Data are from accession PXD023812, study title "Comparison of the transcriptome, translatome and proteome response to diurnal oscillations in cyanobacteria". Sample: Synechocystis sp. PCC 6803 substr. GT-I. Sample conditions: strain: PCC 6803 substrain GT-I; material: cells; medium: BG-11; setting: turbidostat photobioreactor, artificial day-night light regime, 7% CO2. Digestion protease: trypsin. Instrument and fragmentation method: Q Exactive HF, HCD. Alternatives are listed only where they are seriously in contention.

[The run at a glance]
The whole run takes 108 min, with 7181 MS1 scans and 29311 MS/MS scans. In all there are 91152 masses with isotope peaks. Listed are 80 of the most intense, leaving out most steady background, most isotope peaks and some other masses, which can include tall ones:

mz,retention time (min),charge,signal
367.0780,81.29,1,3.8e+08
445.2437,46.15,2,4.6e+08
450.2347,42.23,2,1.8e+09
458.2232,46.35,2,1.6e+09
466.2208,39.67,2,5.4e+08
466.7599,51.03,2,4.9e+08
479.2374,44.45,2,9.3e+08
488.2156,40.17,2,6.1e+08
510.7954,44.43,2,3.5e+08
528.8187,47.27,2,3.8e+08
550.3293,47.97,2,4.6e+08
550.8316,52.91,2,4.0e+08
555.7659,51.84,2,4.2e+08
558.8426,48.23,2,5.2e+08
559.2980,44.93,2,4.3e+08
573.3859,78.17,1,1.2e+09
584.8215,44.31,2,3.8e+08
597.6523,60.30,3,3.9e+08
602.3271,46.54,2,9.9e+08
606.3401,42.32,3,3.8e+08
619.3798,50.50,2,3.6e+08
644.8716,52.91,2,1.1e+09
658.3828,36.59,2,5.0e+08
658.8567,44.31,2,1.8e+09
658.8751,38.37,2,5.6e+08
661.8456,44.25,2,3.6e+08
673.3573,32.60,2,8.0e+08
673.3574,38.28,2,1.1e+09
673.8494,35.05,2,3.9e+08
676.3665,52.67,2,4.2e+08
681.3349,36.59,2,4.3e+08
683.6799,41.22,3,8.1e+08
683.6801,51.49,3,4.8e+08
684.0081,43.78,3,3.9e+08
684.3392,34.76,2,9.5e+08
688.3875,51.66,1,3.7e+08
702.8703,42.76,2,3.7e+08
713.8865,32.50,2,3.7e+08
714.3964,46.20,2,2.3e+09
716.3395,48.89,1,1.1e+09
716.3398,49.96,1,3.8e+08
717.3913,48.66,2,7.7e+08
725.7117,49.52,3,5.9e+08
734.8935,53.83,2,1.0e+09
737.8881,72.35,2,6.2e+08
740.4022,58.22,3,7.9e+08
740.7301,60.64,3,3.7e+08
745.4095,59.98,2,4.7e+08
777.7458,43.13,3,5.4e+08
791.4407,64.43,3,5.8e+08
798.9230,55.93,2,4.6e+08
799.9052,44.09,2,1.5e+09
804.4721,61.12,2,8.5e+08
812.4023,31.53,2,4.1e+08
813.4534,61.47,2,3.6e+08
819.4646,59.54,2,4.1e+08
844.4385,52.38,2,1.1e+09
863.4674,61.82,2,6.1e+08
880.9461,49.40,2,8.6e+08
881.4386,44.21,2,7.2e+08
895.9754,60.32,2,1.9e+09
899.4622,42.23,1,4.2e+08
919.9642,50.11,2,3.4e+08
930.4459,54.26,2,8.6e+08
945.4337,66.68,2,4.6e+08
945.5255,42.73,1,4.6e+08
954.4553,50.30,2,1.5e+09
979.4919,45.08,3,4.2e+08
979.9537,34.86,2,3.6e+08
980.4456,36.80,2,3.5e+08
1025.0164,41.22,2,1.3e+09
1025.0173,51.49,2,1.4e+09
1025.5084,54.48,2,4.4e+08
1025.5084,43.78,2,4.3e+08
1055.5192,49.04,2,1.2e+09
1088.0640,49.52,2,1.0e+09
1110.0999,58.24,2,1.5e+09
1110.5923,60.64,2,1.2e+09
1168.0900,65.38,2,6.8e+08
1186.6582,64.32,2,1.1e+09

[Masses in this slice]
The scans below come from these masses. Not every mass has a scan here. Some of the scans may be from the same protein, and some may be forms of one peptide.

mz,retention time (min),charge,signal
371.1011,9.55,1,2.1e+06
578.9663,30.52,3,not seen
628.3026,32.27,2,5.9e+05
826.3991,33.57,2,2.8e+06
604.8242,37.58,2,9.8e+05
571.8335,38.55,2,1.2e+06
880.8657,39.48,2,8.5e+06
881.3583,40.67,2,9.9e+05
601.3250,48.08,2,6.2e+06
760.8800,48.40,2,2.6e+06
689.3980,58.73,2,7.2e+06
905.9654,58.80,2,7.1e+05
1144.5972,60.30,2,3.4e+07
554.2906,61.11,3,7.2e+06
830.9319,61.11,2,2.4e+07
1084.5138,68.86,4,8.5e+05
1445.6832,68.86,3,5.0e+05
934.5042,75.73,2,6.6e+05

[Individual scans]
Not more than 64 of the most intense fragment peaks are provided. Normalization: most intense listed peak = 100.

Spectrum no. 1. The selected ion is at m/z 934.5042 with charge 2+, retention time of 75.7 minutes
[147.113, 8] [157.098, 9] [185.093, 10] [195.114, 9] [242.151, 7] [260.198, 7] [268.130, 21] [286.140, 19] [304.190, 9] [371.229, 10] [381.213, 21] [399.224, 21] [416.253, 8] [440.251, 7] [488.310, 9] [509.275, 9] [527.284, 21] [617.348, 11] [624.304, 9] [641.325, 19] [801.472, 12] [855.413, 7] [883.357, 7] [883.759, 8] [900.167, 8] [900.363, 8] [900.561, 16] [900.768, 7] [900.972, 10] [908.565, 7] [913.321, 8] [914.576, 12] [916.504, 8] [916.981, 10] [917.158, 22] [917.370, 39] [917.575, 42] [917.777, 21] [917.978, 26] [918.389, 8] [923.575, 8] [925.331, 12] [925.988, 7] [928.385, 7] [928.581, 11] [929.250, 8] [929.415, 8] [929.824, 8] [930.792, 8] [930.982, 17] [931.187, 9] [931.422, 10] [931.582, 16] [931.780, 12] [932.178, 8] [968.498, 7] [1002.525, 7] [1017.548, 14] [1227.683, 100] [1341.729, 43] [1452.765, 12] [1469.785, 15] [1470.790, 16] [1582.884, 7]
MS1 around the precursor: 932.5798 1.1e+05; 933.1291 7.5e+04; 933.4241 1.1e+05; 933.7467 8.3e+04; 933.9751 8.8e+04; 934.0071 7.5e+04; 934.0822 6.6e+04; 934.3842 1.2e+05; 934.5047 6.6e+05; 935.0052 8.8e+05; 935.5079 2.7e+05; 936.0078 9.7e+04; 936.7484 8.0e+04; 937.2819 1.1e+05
Potential peptides:
1. SPTLQNPLTDAIEDLLK - near certain
From: Type I restriction enzyme endonuclease subunit (slr6102, Q6YRQ2)
Peak identities: 147.113 = y1, 157.098 = a2, 185.093 = b2, 242.151 = internal-LQ, 260.198 = y2, 268.130 = b3-H2O, 286.140 = b3, 371.229 = a4, 381.213 = b4-H2O, 399.224 = b4, 440.251 = internal-PTLQ, 488.310 = y4, 509.275 = y9(2+), 527.284 = b5, 617.348 = y5, 624.304 = b6-NH3, 641.325 = b6, 801.472 = y7, 916.504 = y8, 925.988 = parent-NH3(2+), 1017.548 = y9, 1227.683 = y11, 1341.729 = y12, 1452.765 = y13-NH3, 1469.785 = y13, 1470.790 = y13 13C, 1582.884 = y14

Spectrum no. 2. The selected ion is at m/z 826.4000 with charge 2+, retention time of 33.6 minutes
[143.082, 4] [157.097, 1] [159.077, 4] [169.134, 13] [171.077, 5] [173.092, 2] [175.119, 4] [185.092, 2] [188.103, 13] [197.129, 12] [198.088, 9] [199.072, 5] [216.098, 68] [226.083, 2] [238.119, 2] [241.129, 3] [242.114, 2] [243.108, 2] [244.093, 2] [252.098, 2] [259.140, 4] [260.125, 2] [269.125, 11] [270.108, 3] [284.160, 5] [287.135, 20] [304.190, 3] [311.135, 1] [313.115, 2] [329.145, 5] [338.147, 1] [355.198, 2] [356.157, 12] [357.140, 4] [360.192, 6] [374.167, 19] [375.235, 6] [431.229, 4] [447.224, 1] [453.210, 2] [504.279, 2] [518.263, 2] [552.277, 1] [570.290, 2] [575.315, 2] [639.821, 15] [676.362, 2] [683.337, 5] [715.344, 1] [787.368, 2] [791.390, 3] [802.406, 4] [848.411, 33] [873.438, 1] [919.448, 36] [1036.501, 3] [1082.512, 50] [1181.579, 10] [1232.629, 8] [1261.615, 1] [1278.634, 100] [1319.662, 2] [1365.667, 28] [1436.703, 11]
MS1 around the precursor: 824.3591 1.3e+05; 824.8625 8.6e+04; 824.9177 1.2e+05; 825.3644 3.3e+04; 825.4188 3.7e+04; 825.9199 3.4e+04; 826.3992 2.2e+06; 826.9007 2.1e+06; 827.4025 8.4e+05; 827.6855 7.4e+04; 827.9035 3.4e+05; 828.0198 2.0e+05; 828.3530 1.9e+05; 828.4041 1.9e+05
Potential peptides: unknown

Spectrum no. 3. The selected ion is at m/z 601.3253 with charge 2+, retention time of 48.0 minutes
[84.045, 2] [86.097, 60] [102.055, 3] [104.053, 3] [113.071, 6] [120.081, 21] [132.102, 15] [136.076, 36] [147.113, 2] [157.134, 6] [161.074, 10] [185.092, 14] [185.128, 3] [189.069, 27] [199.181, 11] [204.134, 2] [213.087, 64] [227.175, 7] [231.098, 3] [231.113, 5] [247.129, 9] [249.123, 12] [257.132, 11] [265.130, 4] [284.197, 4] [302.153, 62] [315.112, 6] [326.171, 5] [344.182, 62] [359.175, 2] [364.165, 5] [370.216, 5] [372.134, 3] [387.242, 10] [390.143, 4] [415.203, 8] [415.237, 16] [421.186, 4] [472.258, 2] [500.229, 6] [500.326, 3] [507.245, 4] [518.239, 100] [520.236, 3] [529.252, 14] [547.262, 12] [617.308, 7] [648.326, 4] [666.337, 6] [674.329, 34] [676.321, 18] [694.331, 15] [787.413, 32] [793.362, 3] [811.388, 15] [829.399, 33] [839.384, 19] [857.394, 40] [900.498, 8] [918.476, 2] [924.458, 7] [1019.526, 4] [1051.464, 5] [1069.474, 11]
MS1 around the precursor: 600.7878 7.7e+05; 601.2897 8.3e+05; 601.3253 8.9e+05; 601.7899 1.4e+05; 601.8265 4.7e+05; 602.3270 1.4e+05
Potential peptides:
1. GMLILGVPGC(cam)GK - near certain
From: Uncharacterized AAA domain-containing protein ycf46 (slr0374, Q55589)
Peak identities: 86.097 = immonium L/I, 104.053 = immonium M, 147.113 = y1, 161.074 = a2, 189.069 = b2, 204.134 = y2, 284.197 = internal-ILG, 302.153 = b3, 315.112 = internal-PGC(cam), 364.165 = y3, 372.134 = internal-PGC(cam)G, 387.242 = a4, 415.237 = b4, 421.186 = y4, 518.239 = y5, 617.308 = y6, 674.329 = y7, 787.413 = y8, 900.498 = y9

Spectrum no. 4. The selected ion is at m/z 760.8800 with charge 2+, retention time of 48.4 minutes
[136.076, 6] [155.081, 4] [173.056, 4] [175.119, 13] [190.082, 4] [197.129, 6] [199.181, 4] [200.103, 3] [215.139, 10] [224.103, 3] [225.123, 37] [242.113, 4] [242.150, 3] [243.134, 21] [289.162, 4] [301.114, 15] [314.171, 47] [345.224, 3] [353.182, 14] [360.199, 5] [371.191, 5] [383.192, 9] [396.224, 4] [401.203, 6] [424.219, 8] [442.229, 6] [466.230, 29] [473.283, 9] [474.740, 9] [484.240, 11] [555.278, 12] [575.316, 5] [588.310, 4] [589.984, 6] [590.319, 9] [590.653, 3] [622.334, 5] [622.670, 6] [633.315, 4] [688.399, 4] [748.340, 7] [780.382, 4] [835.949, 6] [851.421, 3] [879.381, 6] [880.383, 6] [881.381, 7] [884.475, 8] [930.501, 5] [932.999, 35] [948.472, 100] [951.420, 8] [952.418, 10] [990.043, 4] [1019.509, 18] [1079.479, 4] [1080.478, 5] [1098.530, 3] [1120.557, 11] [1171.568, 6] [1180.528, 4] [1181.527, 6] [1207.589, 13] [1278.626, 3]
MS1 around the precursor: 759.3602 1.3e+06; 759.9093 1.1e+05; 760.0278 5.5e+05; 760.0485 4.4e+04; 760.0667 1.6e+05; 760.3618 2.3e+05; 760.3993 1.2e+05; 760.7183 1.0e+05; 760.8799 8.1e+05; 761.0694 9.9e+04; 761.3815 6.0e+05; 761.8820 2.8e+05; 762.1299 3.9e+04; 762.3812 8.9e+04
Potential peptides:
1. (ac)-TVASTAPAFC(cam)QGIR - near certain
From: Sll0529 protein (sll0529, Q55517)
Peak identities: 175.119 = y1, 215.139 = a2, 225.123 = b2-H2O, 243.134 = b2, 314.171 = b3, 345.224 = y3, 383.192 = b4-H2O, 401.203 = b4, 466.230 = y8-NH3(2+), 473.283 = y4, 474.740 = y8(2+), 484.240 = b5-H2O, 555.278 = b6-H2O, 633.315 = y5, 780.382 = y6, 851.421 = y7, 948.472 = y8, 1019.509 = y9, 1120.557 = y10, 1207.589 = y11, 1278.626 = y12

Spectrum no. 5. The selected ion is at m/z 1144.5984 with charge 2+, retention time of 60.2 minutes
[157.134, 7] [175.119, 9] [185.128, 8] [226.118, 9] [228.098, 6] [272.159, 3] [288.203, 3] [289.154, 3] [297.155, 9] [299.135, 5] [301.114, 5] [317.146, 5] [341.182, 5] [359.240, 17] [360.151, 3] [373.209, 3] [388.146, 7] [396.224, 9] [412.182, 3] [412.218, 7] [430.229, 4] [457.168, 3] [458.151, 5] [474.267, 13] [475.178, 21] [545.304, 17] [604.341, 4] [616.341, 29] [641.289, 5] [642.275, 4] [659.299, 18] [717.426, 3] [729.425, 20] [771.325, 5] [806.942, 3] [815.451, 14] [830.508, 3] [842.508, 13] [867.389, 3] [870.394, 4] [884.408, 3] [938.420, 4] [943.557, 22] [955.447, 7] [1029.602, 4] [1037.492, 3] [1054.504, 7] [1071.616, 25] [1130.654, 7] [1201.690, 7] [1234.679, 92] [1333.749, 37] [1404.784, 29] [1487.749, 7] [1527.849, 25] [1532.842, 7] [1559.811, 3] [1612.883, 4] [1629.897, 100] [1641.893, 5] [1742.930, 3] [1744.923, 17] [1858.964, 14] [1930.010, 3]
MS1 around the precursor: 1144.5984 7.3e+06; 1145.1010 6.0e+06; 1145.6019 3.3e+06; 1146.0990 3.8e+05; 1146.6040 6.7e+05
Potential peptides:
1. AISSANDPQAVYQTLLAADALR - near certain
From: Sll0529 protein (sll0529, Q55517)
Peak identities: 157.134 = a2, 175.119 = y1, 185.128 = b2, 226.118 = internal-PQ, 272.159 = b3, 288.203 = y2, 297.155 = internal-PQA, 301.114 = internal-AND, 341.182 = b4-H2O, 359.240 = y3, 360.151 = internal-SSAN, 388.146 = internal-SAND, 396.224 = internal-PQAV, 412.182 = internal-DPQA, 412.218 = b5-H2O, 430.229 = b5, 474.267 = y4, 545.304 = y5, 616.341 = y6, 641.289 = b7-H2O, 642.275 = b7-NH3, 659.299 = b7, 729.425 = y7, 806.942 = y15-NH3(2+), 815.451 = y15(2+), 842.508 = y8, 867.389 = b9-NH3, 884.408 = b9, 938.420 = b10-NH3, 943.557 = y9, 955.447 = b10, 1037.492 = b11-NH3, 1071.616 = y10, 1234.679 = y11, 1333.749 = y12, 1404.784 = y13, 1532.842 = y14, 1629.897 = y15, 1744.923 = y16, 1858.964 = y17, 1930.010 = y18

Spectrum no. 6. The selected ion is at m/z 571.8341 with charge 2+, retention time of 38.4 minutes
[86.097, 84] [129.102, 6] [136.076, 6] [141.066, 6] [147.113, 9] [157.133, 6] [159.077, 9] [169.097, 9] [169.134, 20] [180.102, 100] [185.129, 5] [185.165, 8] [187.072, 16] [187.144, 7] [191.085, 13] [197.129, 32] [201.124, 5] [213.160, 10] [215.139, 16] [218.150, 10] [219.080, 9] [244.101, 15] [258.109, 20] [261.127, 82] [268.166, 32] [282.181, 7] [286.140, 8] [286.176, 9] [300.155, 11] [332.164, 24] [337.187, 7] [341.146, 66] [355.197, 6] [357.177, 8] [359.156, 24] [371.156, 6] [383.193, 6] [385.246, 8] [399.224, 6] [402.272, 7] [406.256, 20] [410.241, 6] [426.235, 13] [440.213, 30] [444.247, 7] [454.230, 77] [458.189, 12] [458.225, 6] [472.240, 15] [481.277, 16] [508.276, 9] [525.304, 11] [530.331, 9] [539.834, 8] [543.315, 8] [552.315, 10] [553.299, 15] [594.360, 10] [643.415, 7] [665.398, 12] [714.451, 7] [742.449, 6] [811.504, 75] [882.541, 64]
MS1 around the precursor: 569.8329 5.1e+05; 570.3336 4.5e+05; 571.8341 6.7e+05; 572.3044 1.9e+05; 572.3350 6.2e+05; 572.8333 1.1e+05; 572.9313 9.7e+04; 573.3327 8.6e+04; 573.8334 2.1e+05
Potential peptides:
1. LM(ox)APAIQAIAK - near certain
From: Thioredoxin-like protein slr1139 (slr1139, P73263)
Peak identities: 86.097 = immonium L/I, 129.102 = y1-H2O, 147.113 = y1, 197.129 = b2-CH4SO, 201.124 = y2-NH3, 218.150 = y2, 261.127 = b2, 268.166 = b3-CH4SO, 282.181 = internal-PAI, 332.164 = b3, 385.246 = y4-NH3, 402.272 = y4, 406.256 = y8(2+), 410.241 = internal-PAIQ, 481.277 = internal-PAIQA, 530.331 = y5, 539.834 = parent-CH4SO(2+), 594.360 = internal-PAIQAI, 643.415 = y6, 714.451 = y7, 811.504 = y8, 882.541 = y9

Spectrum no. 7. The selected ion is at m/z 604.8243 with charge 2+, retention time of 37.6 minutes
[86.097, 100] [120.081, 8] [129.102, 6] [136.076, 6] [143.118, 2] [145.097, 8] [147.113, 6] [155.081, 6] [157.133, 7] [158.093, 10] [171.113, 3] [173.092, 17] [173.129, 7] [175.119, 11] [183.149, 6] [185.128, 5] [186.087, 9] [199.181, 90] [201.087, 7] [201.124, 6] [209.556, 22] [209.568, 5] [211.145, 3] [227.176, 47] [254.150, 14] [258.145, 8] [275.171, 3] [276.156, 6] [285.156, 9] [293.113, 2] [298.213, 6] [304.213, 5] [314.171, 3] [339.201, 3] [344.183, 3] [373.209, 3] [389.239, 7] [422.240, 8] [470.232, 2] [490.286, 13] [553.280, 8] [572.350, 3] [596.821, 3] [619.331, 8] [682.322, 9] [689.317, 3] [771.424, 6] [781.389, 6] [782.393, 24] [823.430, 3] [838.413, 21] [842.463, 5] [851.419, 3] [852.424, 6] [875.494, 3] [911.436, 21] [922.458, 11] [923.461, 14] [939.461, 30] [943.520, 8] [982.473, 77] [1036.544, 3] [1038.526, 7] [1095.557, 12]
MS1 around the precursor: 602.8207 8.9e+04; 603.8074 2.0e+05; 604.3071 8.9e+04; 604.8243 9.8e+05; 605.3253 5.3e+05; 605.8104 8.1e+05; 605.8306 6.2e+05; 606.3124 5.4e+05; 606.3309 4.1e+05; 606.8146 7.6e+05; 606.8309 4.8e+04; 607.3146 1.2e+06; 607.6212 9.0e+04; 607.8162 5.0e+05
Potential peptides:
1. LLAEYETLEK - near certain
From: DNA polymerase I (polA, Q55971)
Peak identities: 86.097 = immonium L/I, 129.102 = y1-H2O, 136.076 = immonium Y, 147.113 = y1, 157.133 = internal-LA-CO, 185.128 = internal-LA, 199.181 = a2, 201.087 = internal-AE, 227.176 = b2, 258.145 = y2-H2O, 276.156 = y2, 293.113 = internal-EY, 298.213 = b3, 314.171 = internal-LAE, 344.183 = internal-ETL, 389.239 = y3, 490.286 = y4, 619.331 = y5, 782.393 = y6, 911.436 = y7, 982.473 = y8, 1095.557 = y9
Probably mixed in: ATVTGVEMFQK, charge 2, m/z 605.81; its peaks: 173.092 = b2, 275.171 = y2, 373.209 = b4, 422.240 = y3, 553.280 = y4, 682.322 = y5, 781.389 = y6, 838.413 = y7, 939.461 = y8, 1038.526 = y9

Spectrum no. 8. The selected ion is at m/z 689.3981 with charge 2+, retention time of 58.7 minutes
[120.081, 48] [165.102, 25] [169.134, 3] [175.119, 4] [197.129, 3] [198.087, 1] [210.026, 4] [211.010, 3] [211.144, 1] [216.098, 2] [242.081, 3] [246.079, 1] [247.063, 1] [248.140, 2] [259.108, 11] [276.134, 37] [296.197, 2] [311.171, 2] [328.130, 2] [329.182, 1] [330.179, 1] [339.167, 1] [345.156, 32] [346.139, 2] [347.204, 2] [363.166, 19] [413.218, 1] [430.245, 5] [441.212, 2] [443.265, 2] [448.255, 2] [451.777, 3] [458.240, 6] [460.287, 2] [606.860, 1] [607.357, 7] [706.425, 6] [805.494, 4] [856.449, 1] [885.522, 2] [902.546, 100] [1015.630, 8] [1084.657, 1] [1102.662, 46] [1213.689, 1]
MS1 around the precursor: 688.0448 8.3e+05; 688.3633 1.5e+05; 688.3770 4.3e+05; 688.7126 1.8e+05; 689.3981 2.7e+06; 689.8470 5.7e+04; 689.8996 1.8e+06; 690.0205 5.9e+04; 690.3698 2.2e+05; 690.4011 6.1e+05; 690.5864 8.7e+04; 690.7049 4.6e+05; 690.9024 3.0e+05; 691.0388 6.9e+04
Potential peptides:
1. FQSLPVVFLTAR - near certain
From: Response regulator Rre1 (rre1, P72781)
Peak identities: 120.081 = immonium F, 169.134 = internal-PV-CO, 175.119 = y1, 197.129 = internal-PV, 198.087 = internal-QS-H2O, 211.144 = internal-LP, 216.098 = internal-QS, 248.140 = a2, 259.108 = b2-NH3, 276.134 = b2, 296.197 = internal-PVV, 311.171 = internal-QSL-H2O, 329.182 = internal-QSL, 330.179 = y3-NH3, 345.156 = b3-H2O, 346.139 = b3-NH3, 347.204 = y3, 363.166 = b3, 443.265 = y4-NH3, 451.777 = y8(2+), 458.240 = b4-H2O, 460.287 = y4, 606.860 = y11-H2O(2+), 607.357 = y5, 706.425 = y6, 805.494 = y7, 885.522 = y8-NH3, 902.546 = y8, 1015.630 = y9, 1084.657 = y10-H2O, 1102.662 = y10, 1213.689 = y11-NH3

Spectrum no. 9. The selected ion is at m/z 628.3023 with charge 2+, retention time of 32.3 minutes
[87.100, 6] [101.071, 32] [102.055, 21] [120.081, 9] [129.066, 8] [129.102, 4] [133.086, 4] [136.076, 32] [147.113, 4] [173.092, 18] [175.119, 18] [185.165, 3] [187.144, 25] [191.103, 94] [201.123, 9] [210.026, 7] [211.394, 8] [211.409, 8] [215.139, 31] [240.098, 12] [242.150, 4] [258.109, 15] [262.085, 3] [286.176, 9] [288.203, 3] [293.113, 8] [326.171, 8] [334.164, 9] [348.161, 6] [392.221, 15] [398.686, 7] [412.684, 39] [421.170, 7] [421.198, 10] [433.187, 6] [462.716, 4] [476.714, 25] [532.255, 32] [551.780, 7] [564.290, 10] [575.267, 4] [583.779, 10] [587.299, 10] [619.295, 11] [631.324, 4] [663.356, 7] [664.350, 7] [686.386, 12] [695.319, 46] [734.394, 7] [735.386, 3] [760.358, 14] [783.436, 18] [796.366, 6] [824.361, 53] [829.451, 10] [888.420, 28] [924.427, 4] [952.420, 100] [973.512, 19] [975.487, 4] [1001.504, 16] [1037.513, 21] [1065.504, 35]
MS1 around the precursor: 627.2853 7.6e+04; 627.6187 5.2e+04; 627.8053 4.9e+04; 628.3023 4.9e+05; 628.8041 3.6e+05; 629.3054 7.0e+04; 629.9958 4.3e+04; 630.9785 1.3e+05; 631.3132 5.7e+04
Potential peptides: no peptide assigned

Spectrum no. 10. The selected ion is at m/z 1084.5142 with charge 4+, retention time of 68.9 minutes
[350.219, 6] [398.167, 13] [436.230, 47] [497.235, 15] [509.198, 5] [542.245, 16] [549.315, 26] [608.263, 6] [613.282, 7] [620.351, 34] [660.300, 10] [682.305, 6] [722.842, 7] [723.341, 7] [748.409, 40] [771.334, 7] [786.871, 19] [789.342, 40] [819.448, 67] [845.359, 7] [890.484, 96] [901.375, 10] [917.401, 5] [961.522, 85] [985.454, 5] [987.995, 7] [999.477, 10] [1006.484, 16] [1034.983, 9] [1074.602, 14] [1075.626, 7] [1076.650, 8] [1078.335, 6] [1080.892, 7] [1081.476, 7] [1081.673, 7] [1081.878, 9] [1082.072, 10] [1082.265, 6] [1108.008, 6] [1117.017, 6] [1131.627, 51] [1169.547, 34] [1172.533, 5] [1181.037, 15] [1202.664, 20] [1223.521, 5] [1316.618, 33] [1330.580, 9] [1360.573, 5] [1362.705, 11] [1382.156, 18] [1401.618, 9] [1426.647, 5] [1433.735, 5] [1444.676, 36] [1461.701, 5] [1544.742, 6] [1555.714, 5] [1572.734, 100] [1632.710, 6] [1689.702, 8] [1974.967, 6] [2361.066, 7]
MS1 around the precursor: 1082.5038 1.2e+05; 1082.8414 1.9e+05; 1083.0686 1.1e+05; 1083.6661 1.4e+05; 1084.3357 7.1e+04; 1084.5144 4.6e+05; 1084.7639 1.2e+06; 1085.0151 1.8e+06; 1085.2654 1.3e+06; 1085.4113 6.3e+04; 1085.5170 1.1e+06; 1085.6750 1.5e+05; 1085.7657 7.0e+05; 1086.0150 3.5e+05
Potential peptides:
1. IVHPTVDEDYFQQPN(deam)GQVYEPLSEDAC(cam)AGLAAAQALFGGR - very likely
From: Sll0529 protein (sll0529, Q55517)
Peak identities: 350.219 = b3, 398.167 = internal-QPN(deam)G, 436.230 = y4, 497.235 = internal-PN(deam)GQV, 542.245 = internal-PTVDE, 549.315 = y5, 613.282 = internal-PLSEDA, 620.351 = y6, 660.300 = internal-PN(deam)GQVY, 722.842 = b12(2+), 723.341 = b12(2+) 13C, 748.409 = y7, 786.871 = b13(2+), 819.448 = y8, 890.484 = y9, 961.522 = y10, 985.454 = b17(2+), 987.995 = y20(2+), 1006.484 = b9, 1034.983 = b18(2+), 1074.602 = y11, 1108.008 = b19-NH3(2+), 1131.627 = y12, 1169.547 = b10, 1172.533 = b20-NH3(2+), 1181.037 = b20(2+), 1202.664 = y13, 1316.618 = b11, 1362.705 = y14, 1382.156 = y27(2+), 1433.735 = y15, 1444.676 = b12, 1544.742 = a13, 1555.714 = b13-NH3, 1572.734 = b13, 1974.967 = y20, 2361.066 = b20

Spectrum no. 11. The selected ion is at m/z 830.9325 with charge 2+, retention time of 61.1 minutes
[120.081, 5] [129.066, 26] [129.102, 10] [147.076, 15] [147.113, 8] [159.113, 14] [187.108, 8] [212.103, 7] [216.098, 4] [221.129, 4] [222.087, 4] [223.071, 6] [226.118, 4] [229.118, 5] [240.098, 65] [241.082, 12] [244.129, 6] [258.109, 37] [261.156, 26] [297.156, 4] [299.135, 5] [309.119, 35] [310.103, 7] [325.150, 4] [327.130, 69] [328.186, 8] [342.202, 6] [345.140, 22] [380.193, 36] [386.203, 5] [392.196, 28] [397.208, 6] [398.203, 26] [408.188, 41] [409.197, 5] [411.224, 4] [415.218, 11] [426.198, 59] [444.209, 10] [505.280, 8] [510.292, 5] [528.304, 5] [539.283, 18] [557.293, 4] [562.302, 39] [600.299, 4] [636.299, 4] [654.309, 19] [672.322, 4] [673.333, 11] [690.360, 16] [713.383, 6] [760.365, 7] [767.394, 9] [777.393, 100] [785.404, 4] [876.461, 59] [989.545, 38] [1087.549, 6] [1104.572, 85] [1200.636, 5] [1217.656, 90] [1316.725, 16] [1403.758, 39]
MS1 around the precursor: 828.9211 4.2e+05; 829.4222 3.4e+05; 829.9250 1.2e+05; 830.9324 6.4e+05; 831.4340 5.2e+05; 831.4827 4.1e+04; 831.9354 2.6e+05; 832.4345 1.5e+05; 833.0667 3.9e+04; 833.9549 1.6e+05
Potential peptides:
1. EQSVLDLVSQGLMNK - near certain
From: Response regulator Rre1 (rre1, P72781)
Peak identities: 129.102 = y1-H2O, 147.113 = y1, 159.113 = internal-SV-CO, 187.108 = internal-SV, 216.098 = internal-QS, 229.118 = internal-LD, 240.098 = b2-H2O, 241.082 = b2-NH3, 244.129 = y2-NH3, 258.109 = b2, 261.156 = y2, 327.130 = b3-H2O, 328.186 = internal-VLD, 342.202 = internal-LDL, 345.140 = b3, 380.193 = y7-H2O(2+), 386.203 = internal-SQGL, 392.196 = y3, 415.218 = internal-SVLD, 426.198 = b4-H2O, 444.209 = b4, 505.280 = y4, 539.283 = b5-H2O, 557.293 = b5, 562.302 = y5, 654.309 = b6-H2O, 672.322 = b6, 673.333 = y6-NH3, 690.360 = y6, 760.365 = y7-NH3, 767.394 = b7-H2O, 777.393 = y7, 785.404 = b7, 876.461 = y8, 989.545 = y9, 1087.549 = y10-NH3, 1104.572 = y10, 1200.636 = y11-NH3, 1217.656 = y11, 1316.725 = y12, 1403.758 = y13

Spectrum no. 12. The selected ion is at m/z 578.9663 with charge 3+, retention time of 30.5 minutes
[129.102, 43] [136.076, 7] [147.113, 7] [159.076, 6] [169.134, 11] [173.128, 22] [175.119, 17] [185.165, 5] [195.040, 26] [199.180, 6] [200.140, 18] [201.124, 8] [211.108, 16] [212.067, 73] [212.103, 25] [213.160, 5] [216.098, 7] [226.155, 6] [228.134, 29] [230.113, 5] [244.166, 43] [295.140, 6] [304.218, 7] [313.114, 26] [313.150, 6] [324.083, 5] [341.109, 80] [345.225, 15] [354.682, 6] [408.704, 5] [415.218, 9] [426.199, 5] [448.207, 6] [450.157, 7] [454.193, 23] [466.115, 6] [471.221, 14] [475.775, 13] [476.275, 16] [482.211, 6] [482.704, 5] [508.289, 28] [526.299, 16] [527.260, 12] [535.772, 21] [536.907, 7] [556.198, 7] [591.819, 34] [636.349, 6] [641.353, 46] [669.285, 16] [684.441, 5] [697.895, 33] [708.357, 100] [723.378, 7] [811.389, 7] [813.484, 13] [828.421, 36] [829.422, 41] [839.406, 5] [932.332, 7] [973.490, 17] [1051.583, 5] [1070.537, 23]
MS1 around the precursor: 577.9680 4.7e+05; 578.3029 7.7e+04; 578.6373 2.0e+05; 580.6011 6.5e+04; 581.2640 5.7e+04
Potential peptides:
1. N(-nh3)NELVMTHEGAIAKPK - long shot
2. NN(-nh3)ELVMTHEGAIAKPK - long shot
The peaks do not settle the modification site.
From: Thioredoxin-like protein slr1139 (slr1139, P73263), if the peptide is right
Peak identities (first sequence): 129.102 = y1-H2O, 147.113 = y1, 195.040 = b2-NH3, 212.067 = b2, 226.155 = y2-H2O, 244.166 = y2, 313.114 = a3, 324.083 = b3-NH3, 341.109 = b3, 426.199 = a4, 454.193 = b4, 475.775 = y9(2+), 526.299 = y10(2+), 591.819 = y11(2+), 641.353 = y12(2+), 684.441 = y7, 697.895 = y13(2+), 813.484 = y8, 1051.583 = y10

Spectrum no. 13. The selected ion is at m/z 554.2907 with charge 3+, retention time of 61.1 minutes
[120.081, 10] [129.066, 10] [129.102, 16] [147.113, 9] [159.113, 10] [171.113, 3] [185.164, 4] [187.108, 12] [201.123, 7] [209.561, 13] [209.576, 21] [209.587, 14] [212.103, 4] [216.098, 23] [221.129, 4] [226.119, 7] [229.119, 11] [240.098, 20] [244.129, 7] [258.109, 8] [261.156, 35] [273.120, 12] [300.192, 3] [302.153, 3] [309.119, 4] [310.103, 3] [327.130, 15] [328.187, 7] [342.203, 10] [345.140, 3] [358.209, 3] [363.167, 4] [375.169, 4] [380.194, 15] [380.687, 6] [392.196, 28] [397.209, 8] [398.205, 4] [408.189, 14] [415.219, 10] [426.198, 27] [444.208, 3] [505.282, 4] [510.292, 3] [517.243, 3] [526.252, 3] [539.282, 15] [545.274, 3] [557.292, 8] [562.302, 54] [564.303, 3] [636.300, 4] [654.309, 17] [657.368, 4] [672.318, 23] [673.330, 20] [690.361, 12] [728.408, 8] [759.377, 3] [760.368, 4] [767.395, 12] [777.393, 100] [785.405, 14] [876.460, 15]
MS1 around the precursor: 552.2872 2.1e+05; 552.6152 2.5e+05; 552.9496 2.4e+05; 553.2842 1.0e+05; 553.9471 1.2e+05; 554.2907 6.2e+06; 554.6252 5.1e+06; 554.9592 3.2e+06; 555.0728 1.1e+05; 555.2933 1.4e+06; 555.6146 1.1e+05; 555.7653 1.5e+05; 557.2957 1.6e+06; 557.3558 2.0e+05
The same neutral mass as scan 11, at another charge and at about the same time. The peaks in common include scan 11's y1, y2, y3, y4, y5, y6, y7 and y8.
Potential peptides:
1. EQSVLDLVSQGLMNK - near certain
From: Response regulator Rre1 (rre1, P72781)
Peak identities: 129.102 = y1-H2O, 147.113 = y1, 159.113 = internal-SV-CO, 171.113 = internal-GL, 187.108 = internal-SV, 201.123 = internal-LD-CO, 216.098 = internal-QS, 229.119 = internal-LD, 240.098 = b2-H2O, 244.129 = y2-NH3, 258.109 = b2, 261.156 = y2, 273.120 = internal-SQG, 300.192 = internal-SVL, 302.153 = internal-GLM, 327.130 = b3-H2O, 328.187 = internal-VLD, 342.203 = internal-LDL, 345.140 = b3, 375.169 = y3-NH3, 380.194 = y7-H2O(2+), 380.687 = y7-NH3(2+), 392.196 = y3, 415.219 = internal-SVLD, 426.198 = b4-H2O, 444.208 = b4, 505.282 = y4, 539.282 = b5-H2O, 545.274 = y5-NH3, 557.292 = b5, 562.302 = y5, 654.309 = b6-H2O, 672.318 = b6, 673.330 = y6-NH3, 690.361 = y6, 759.377 = y7-H2O, 760.368 = y7-NH3, 767.395 = b7-H2O, 777.393 = y7, 785.405 = b7, 876.460 = y8

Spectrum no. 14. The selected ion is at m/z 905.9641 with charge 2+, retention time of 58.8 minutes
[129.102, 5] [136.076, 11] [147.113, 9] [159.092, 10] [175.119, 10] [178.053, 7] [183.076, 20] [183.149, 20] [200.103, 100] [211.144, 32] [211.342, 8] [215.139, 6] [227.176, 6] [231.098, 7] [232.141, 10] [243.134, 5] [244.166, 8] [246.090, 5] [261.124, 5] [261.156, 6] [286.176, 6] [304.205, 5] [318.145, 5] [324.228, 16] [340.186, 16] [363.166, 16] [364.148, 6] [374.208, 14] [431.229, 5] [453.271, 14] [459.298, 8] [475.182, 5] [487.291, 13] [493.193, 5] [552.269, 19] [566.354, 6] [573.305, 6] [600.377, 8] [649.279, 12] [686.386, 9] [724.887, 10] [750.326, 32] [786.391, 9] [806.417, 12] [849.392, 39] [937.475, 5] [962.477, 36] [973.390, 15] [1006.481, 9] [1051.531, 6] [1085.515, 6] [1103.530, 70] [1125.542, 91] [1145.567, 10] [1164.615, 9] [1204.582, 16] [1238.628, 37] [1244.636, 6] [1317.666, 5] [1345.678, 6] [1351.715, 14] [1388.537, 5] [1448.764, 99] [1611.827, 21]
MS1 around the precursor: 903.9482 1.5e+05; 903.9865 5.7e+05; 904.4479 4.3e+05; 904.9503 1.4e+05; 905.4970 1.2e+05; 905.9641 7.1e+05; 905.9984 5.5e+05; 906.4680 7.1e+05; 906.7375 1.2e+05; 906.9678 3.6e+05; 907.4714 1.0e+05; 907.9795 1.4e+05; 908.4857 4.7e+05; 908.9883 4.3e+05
Potential peptides:
1. AQYPLIYLVTSEEER - near certain
From: Uncharacterized AAA domain-containing protein ycf46 (slr0374, Q55589)
Peak identities: 136.076 = immonium Y, 175.119 = y1, 183.076 = b2-NH3, 183.149 = internal-PL-CO, 200.103 = b2, 211.144 = internal-PL, 227.176 = internal-LI, 261.124 = internal-YP, 324.228 = internal-PLI, 363.166 = b3, 374.208 = internal-YPL, 487.291 = internal-YPLI, 573.305 = b5, 600.377 = internal-PLIYL, 649.279 = y5, 686.386 = b6, 724.887 = y12(2+), 750.326 = y6, 806.417 = y13(2+), 849.392 = y7, 962.477 = y8, 1125.542 = y9, 1238.628 = y10, 1351.715 = y11, 1448.764 = y12, 1611.827 = y13
Probably mixed in: FDTELTPPGFNLMDGR, charge 2, m/z 905.43; its peaks: 232.141 = y2, 364.148 = b3, 493.193 = b4, 1006.481 = y9, 1103.530 = y10, 1204.582 = y11, 1317.666 = y12

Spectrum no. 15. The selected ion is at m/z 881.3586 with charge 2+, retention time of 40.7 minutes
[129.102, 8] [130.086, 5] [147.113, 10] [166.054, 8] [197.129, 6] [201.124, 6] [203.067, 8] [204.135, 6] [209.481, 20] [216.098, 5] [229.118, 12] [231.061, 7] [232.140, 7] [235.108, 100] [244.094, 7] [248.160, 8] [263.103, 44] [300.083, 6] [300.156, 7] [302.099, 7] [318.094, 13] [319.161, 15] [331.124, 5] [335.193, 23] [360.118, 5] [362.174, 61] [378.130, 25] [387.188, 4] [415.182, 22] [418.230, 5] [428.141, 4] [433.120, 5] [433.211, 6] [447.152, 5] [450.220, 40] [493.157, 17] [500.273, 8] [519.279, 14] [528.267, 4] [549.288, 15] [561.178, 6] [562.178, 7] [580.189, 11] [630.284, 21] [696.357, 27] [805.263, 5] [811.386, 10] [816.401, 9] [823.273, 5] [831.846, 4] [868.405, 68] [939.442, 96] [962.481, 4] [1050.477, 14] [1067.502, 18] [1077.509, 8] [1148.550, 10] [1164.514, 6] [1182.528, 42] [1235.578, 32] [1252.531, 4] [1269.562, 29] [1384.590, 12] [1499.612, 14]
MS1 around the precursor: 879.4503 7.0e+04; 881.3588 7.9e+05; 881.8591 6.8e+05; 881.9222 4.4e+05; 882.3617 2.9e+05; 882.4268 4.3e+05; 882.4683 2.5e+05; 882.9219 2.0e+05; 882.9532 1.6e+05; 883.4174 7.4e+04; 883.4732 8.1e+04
Potential peptides:
1. DFDDSN(deam)QAGDFVDSTK - near certain
From: Sll0529 protein (sll0529, Q55517)
Peak identities: 129.102 = y1-H2O, 130.086 = y1-NH3, 147.113 = y1, 203.067 = internal-DS, 216.098 = internal-N(deam)Q-CO, 231.061 = internal-DD, 235.108 = a2, 244.094 = internal-N(deam)Q, 248.160 = y2, 263.103 = b2, 300.083 = internal-DDS-H2O, 318.094 = internal-DDS, 331.124 = internal-SN(deam)Q, 335.193 = y3, 360.118 = b3-H2O, 362.174 = internal-DFV, 378.130 = b3, 433.120 = internal-DDSN(deam), 450.220 = y4, 493.157 = b4, 549.288 = y5, 562.178 = b5-H2O, 580.189 = b5, 696.357 = y6, 805.263 = b7-H2O, 811.386 = y7, 823.273 = b7, 868.405 = y8, 939.442 = y9, 1050.477 = y10-NH3, 1067.502 = y10, 1164.514 = y11-H2O, 1182.528 = y11, 1252.531 = y12-NH3, 1269.562 = y12, 1384.590 = y13, 1499.612 = y14

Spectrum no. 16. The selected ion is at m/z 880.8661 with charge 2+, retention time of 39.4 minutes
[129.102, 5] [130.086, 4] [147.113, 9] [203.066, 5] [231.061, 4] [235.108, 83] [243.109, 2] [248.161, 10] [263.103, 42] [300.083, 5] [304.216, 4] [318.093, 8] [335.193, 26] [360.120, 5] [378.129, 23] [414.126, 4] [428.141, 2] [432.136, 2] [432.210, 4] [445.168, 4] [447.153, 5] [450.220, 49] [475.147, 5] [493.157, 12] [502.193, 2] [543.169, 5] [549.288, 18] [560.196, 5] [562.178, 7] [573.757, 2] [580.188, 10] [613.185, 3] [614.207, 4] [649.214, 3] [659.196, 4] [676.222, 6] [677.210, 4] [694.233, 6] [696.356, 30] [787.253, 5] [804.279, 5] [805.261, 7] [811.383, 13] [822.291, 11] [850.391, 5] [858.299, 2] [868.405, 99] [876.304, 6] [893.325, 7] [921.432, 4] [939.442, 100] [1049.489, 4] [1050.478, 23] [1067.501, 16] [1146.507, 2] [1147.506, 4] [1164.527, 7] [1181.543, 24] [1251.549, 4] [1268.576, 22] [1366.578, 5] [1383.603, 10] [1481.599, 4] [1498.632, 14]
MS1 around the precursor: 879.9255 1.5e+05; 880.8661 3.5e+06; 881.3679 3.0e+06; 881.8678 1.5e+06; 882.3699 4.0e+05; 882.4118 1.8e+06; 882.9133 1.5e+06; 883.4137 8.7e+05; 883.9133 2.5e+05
Compared with scan 15, the neutral mass is about 0.99 Da lighter. Recurring here: scan 15's y3, y4, y5, y6, y7, y8, y9 and y10. Shifted by that mass: that scan's b7 to 822.291, y11 to 1181.543, y12 to 1268.576, y13 to 1383.603, y14 to 1498.632.
Potential peptides:
1. DFDDSNQAGDFVDSTK - near certain
From: Sll0529 protein (sll0529, Q55517)
Peak identities: 129.102 = y1-H2O, 130.086 = y1-NH3, 147.113 = y1, 203.066 = internal-DS, 231.061 = internal-DD, 235.108 = a2, 243.109 = internal-NQ, 248.161 = y2, 263.103 = b2, 300.083 = internal-DDS-H2O, 318.093 = internal-DDS, 335.193 = y3, 360.120 = b3-H2O, 378.129 = b3, 432.136 = internal-DDSN, 432.210 = y4-H2O, 445.168 = internal-DSNQ, 450.220 = y4, 475.147 = b4-H2O, 493.157 = b4, 549.288 = y5, 562.178 = b5-H2O, 580.188 = b5, 676.222 = b6-H2O, 677.210 = b6-NH3, 694.233 = b6, 696.356 = y6, 804.279 = b7-H2O, 805.261 = b7-NH3, 811.383 = y7, 822.291 = b7, 850.391 = y8-H2O, 868.405 = y8, 876.304 = b8-NH3, 893.325 = b8, 921.432 = y9-H2O, 939.442 = y9, 1049.489 = y10-H2O, 1050.478 = y10-NH3, 1067.501 = y10, 1164.527 = y11-NH3, 1181.543 = y11, 1251.549 = y12-NH3, 1268.576 = y12, 1366.578 = y13-NH3, 1383.603 = y13, 1481.599 = y14-NH3, 1498.632 = y14

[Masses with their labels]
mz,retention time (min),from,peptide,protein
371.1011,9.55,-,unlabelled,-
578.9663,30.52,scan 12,N(-nh3)NELVMTHEGAIAKPK (only a guess),"slr1139, if the peptide is right"
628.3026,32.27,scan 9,unlabelled,-
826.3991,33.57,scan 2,unlabelled,-
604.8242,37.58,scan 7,LLAEYETLEK,polA
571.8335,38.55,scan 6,LM(ox)APAIQAIAK,slr1139
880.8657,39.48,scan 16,DFDDSNQAGDFVDSTK,Sll0529 protein (Q55517)
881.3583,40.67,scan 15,DFDDSN(deam)QAGDFVDSTK,Sll0529 protein (Q55517)
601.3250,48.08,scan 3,GMLILGVPGC(cam)GK,Uncharacterized AAA domain-containing protein ycf46 (Q55589)
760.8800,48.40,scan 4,(ac)-TVASTAPAFC(cam)QGIR,Sll0529 protein (Q55517)
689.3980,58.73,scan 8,FQSLPVVFLTAR,rre1
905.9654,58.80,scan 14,AQYPLIYLVTSEEER,Uncharacterized AAA domain-containing protein ycf46 (Q55589)
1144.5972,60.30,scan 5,AISSANDPQAVYQTLLAADALR,Sll0529 protein (Q55517)
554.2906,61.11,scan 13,EQSVLDLVSQGLMNK,rre1
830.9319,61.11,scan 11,EQSVLDLVSQGLMNK,rre1
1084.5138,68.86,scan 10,IVHPTVDEDYFQQPN(deam)GQVYEPLSEDAC(cam)AGLAAAQALFGGR,Sll0529 protein (Q55517)
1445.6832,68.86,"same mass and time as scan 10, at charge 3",IVHPTVDEDYFQQPN(deam)GQVYEPLSEDAC(cam)AGLAAAQALFGGR,Sll0529 protein (Q55517)
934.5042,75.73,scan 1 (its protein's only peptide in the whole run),SPTLQNPLTDAIEDLLK,Type I restriction enzyme endonuclease subunit (Q6YRQ2) (rests on one peptide)

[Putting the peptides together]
- Scans 3 and 14: 2 peptides of Uncharacterized AAA domain-containing protein ycf46 (slr0374, Q55589). These scans cover residues 11-25 and 260-271 of its 501 residues.
- Scans 4, 5, 10, 15 and 16: 4 peptides of Sll0529 protein (sll0529, Q55517). These scans cover residues 2-15, 39-60, 250-265 and 428-467 of its 731 residues.
- Scans 8, 11 and 13: 2 peptides of Response regulator Rre1 (rre1, P72781). These scans cover residues 77-88 and 174-188 of its 231 residues.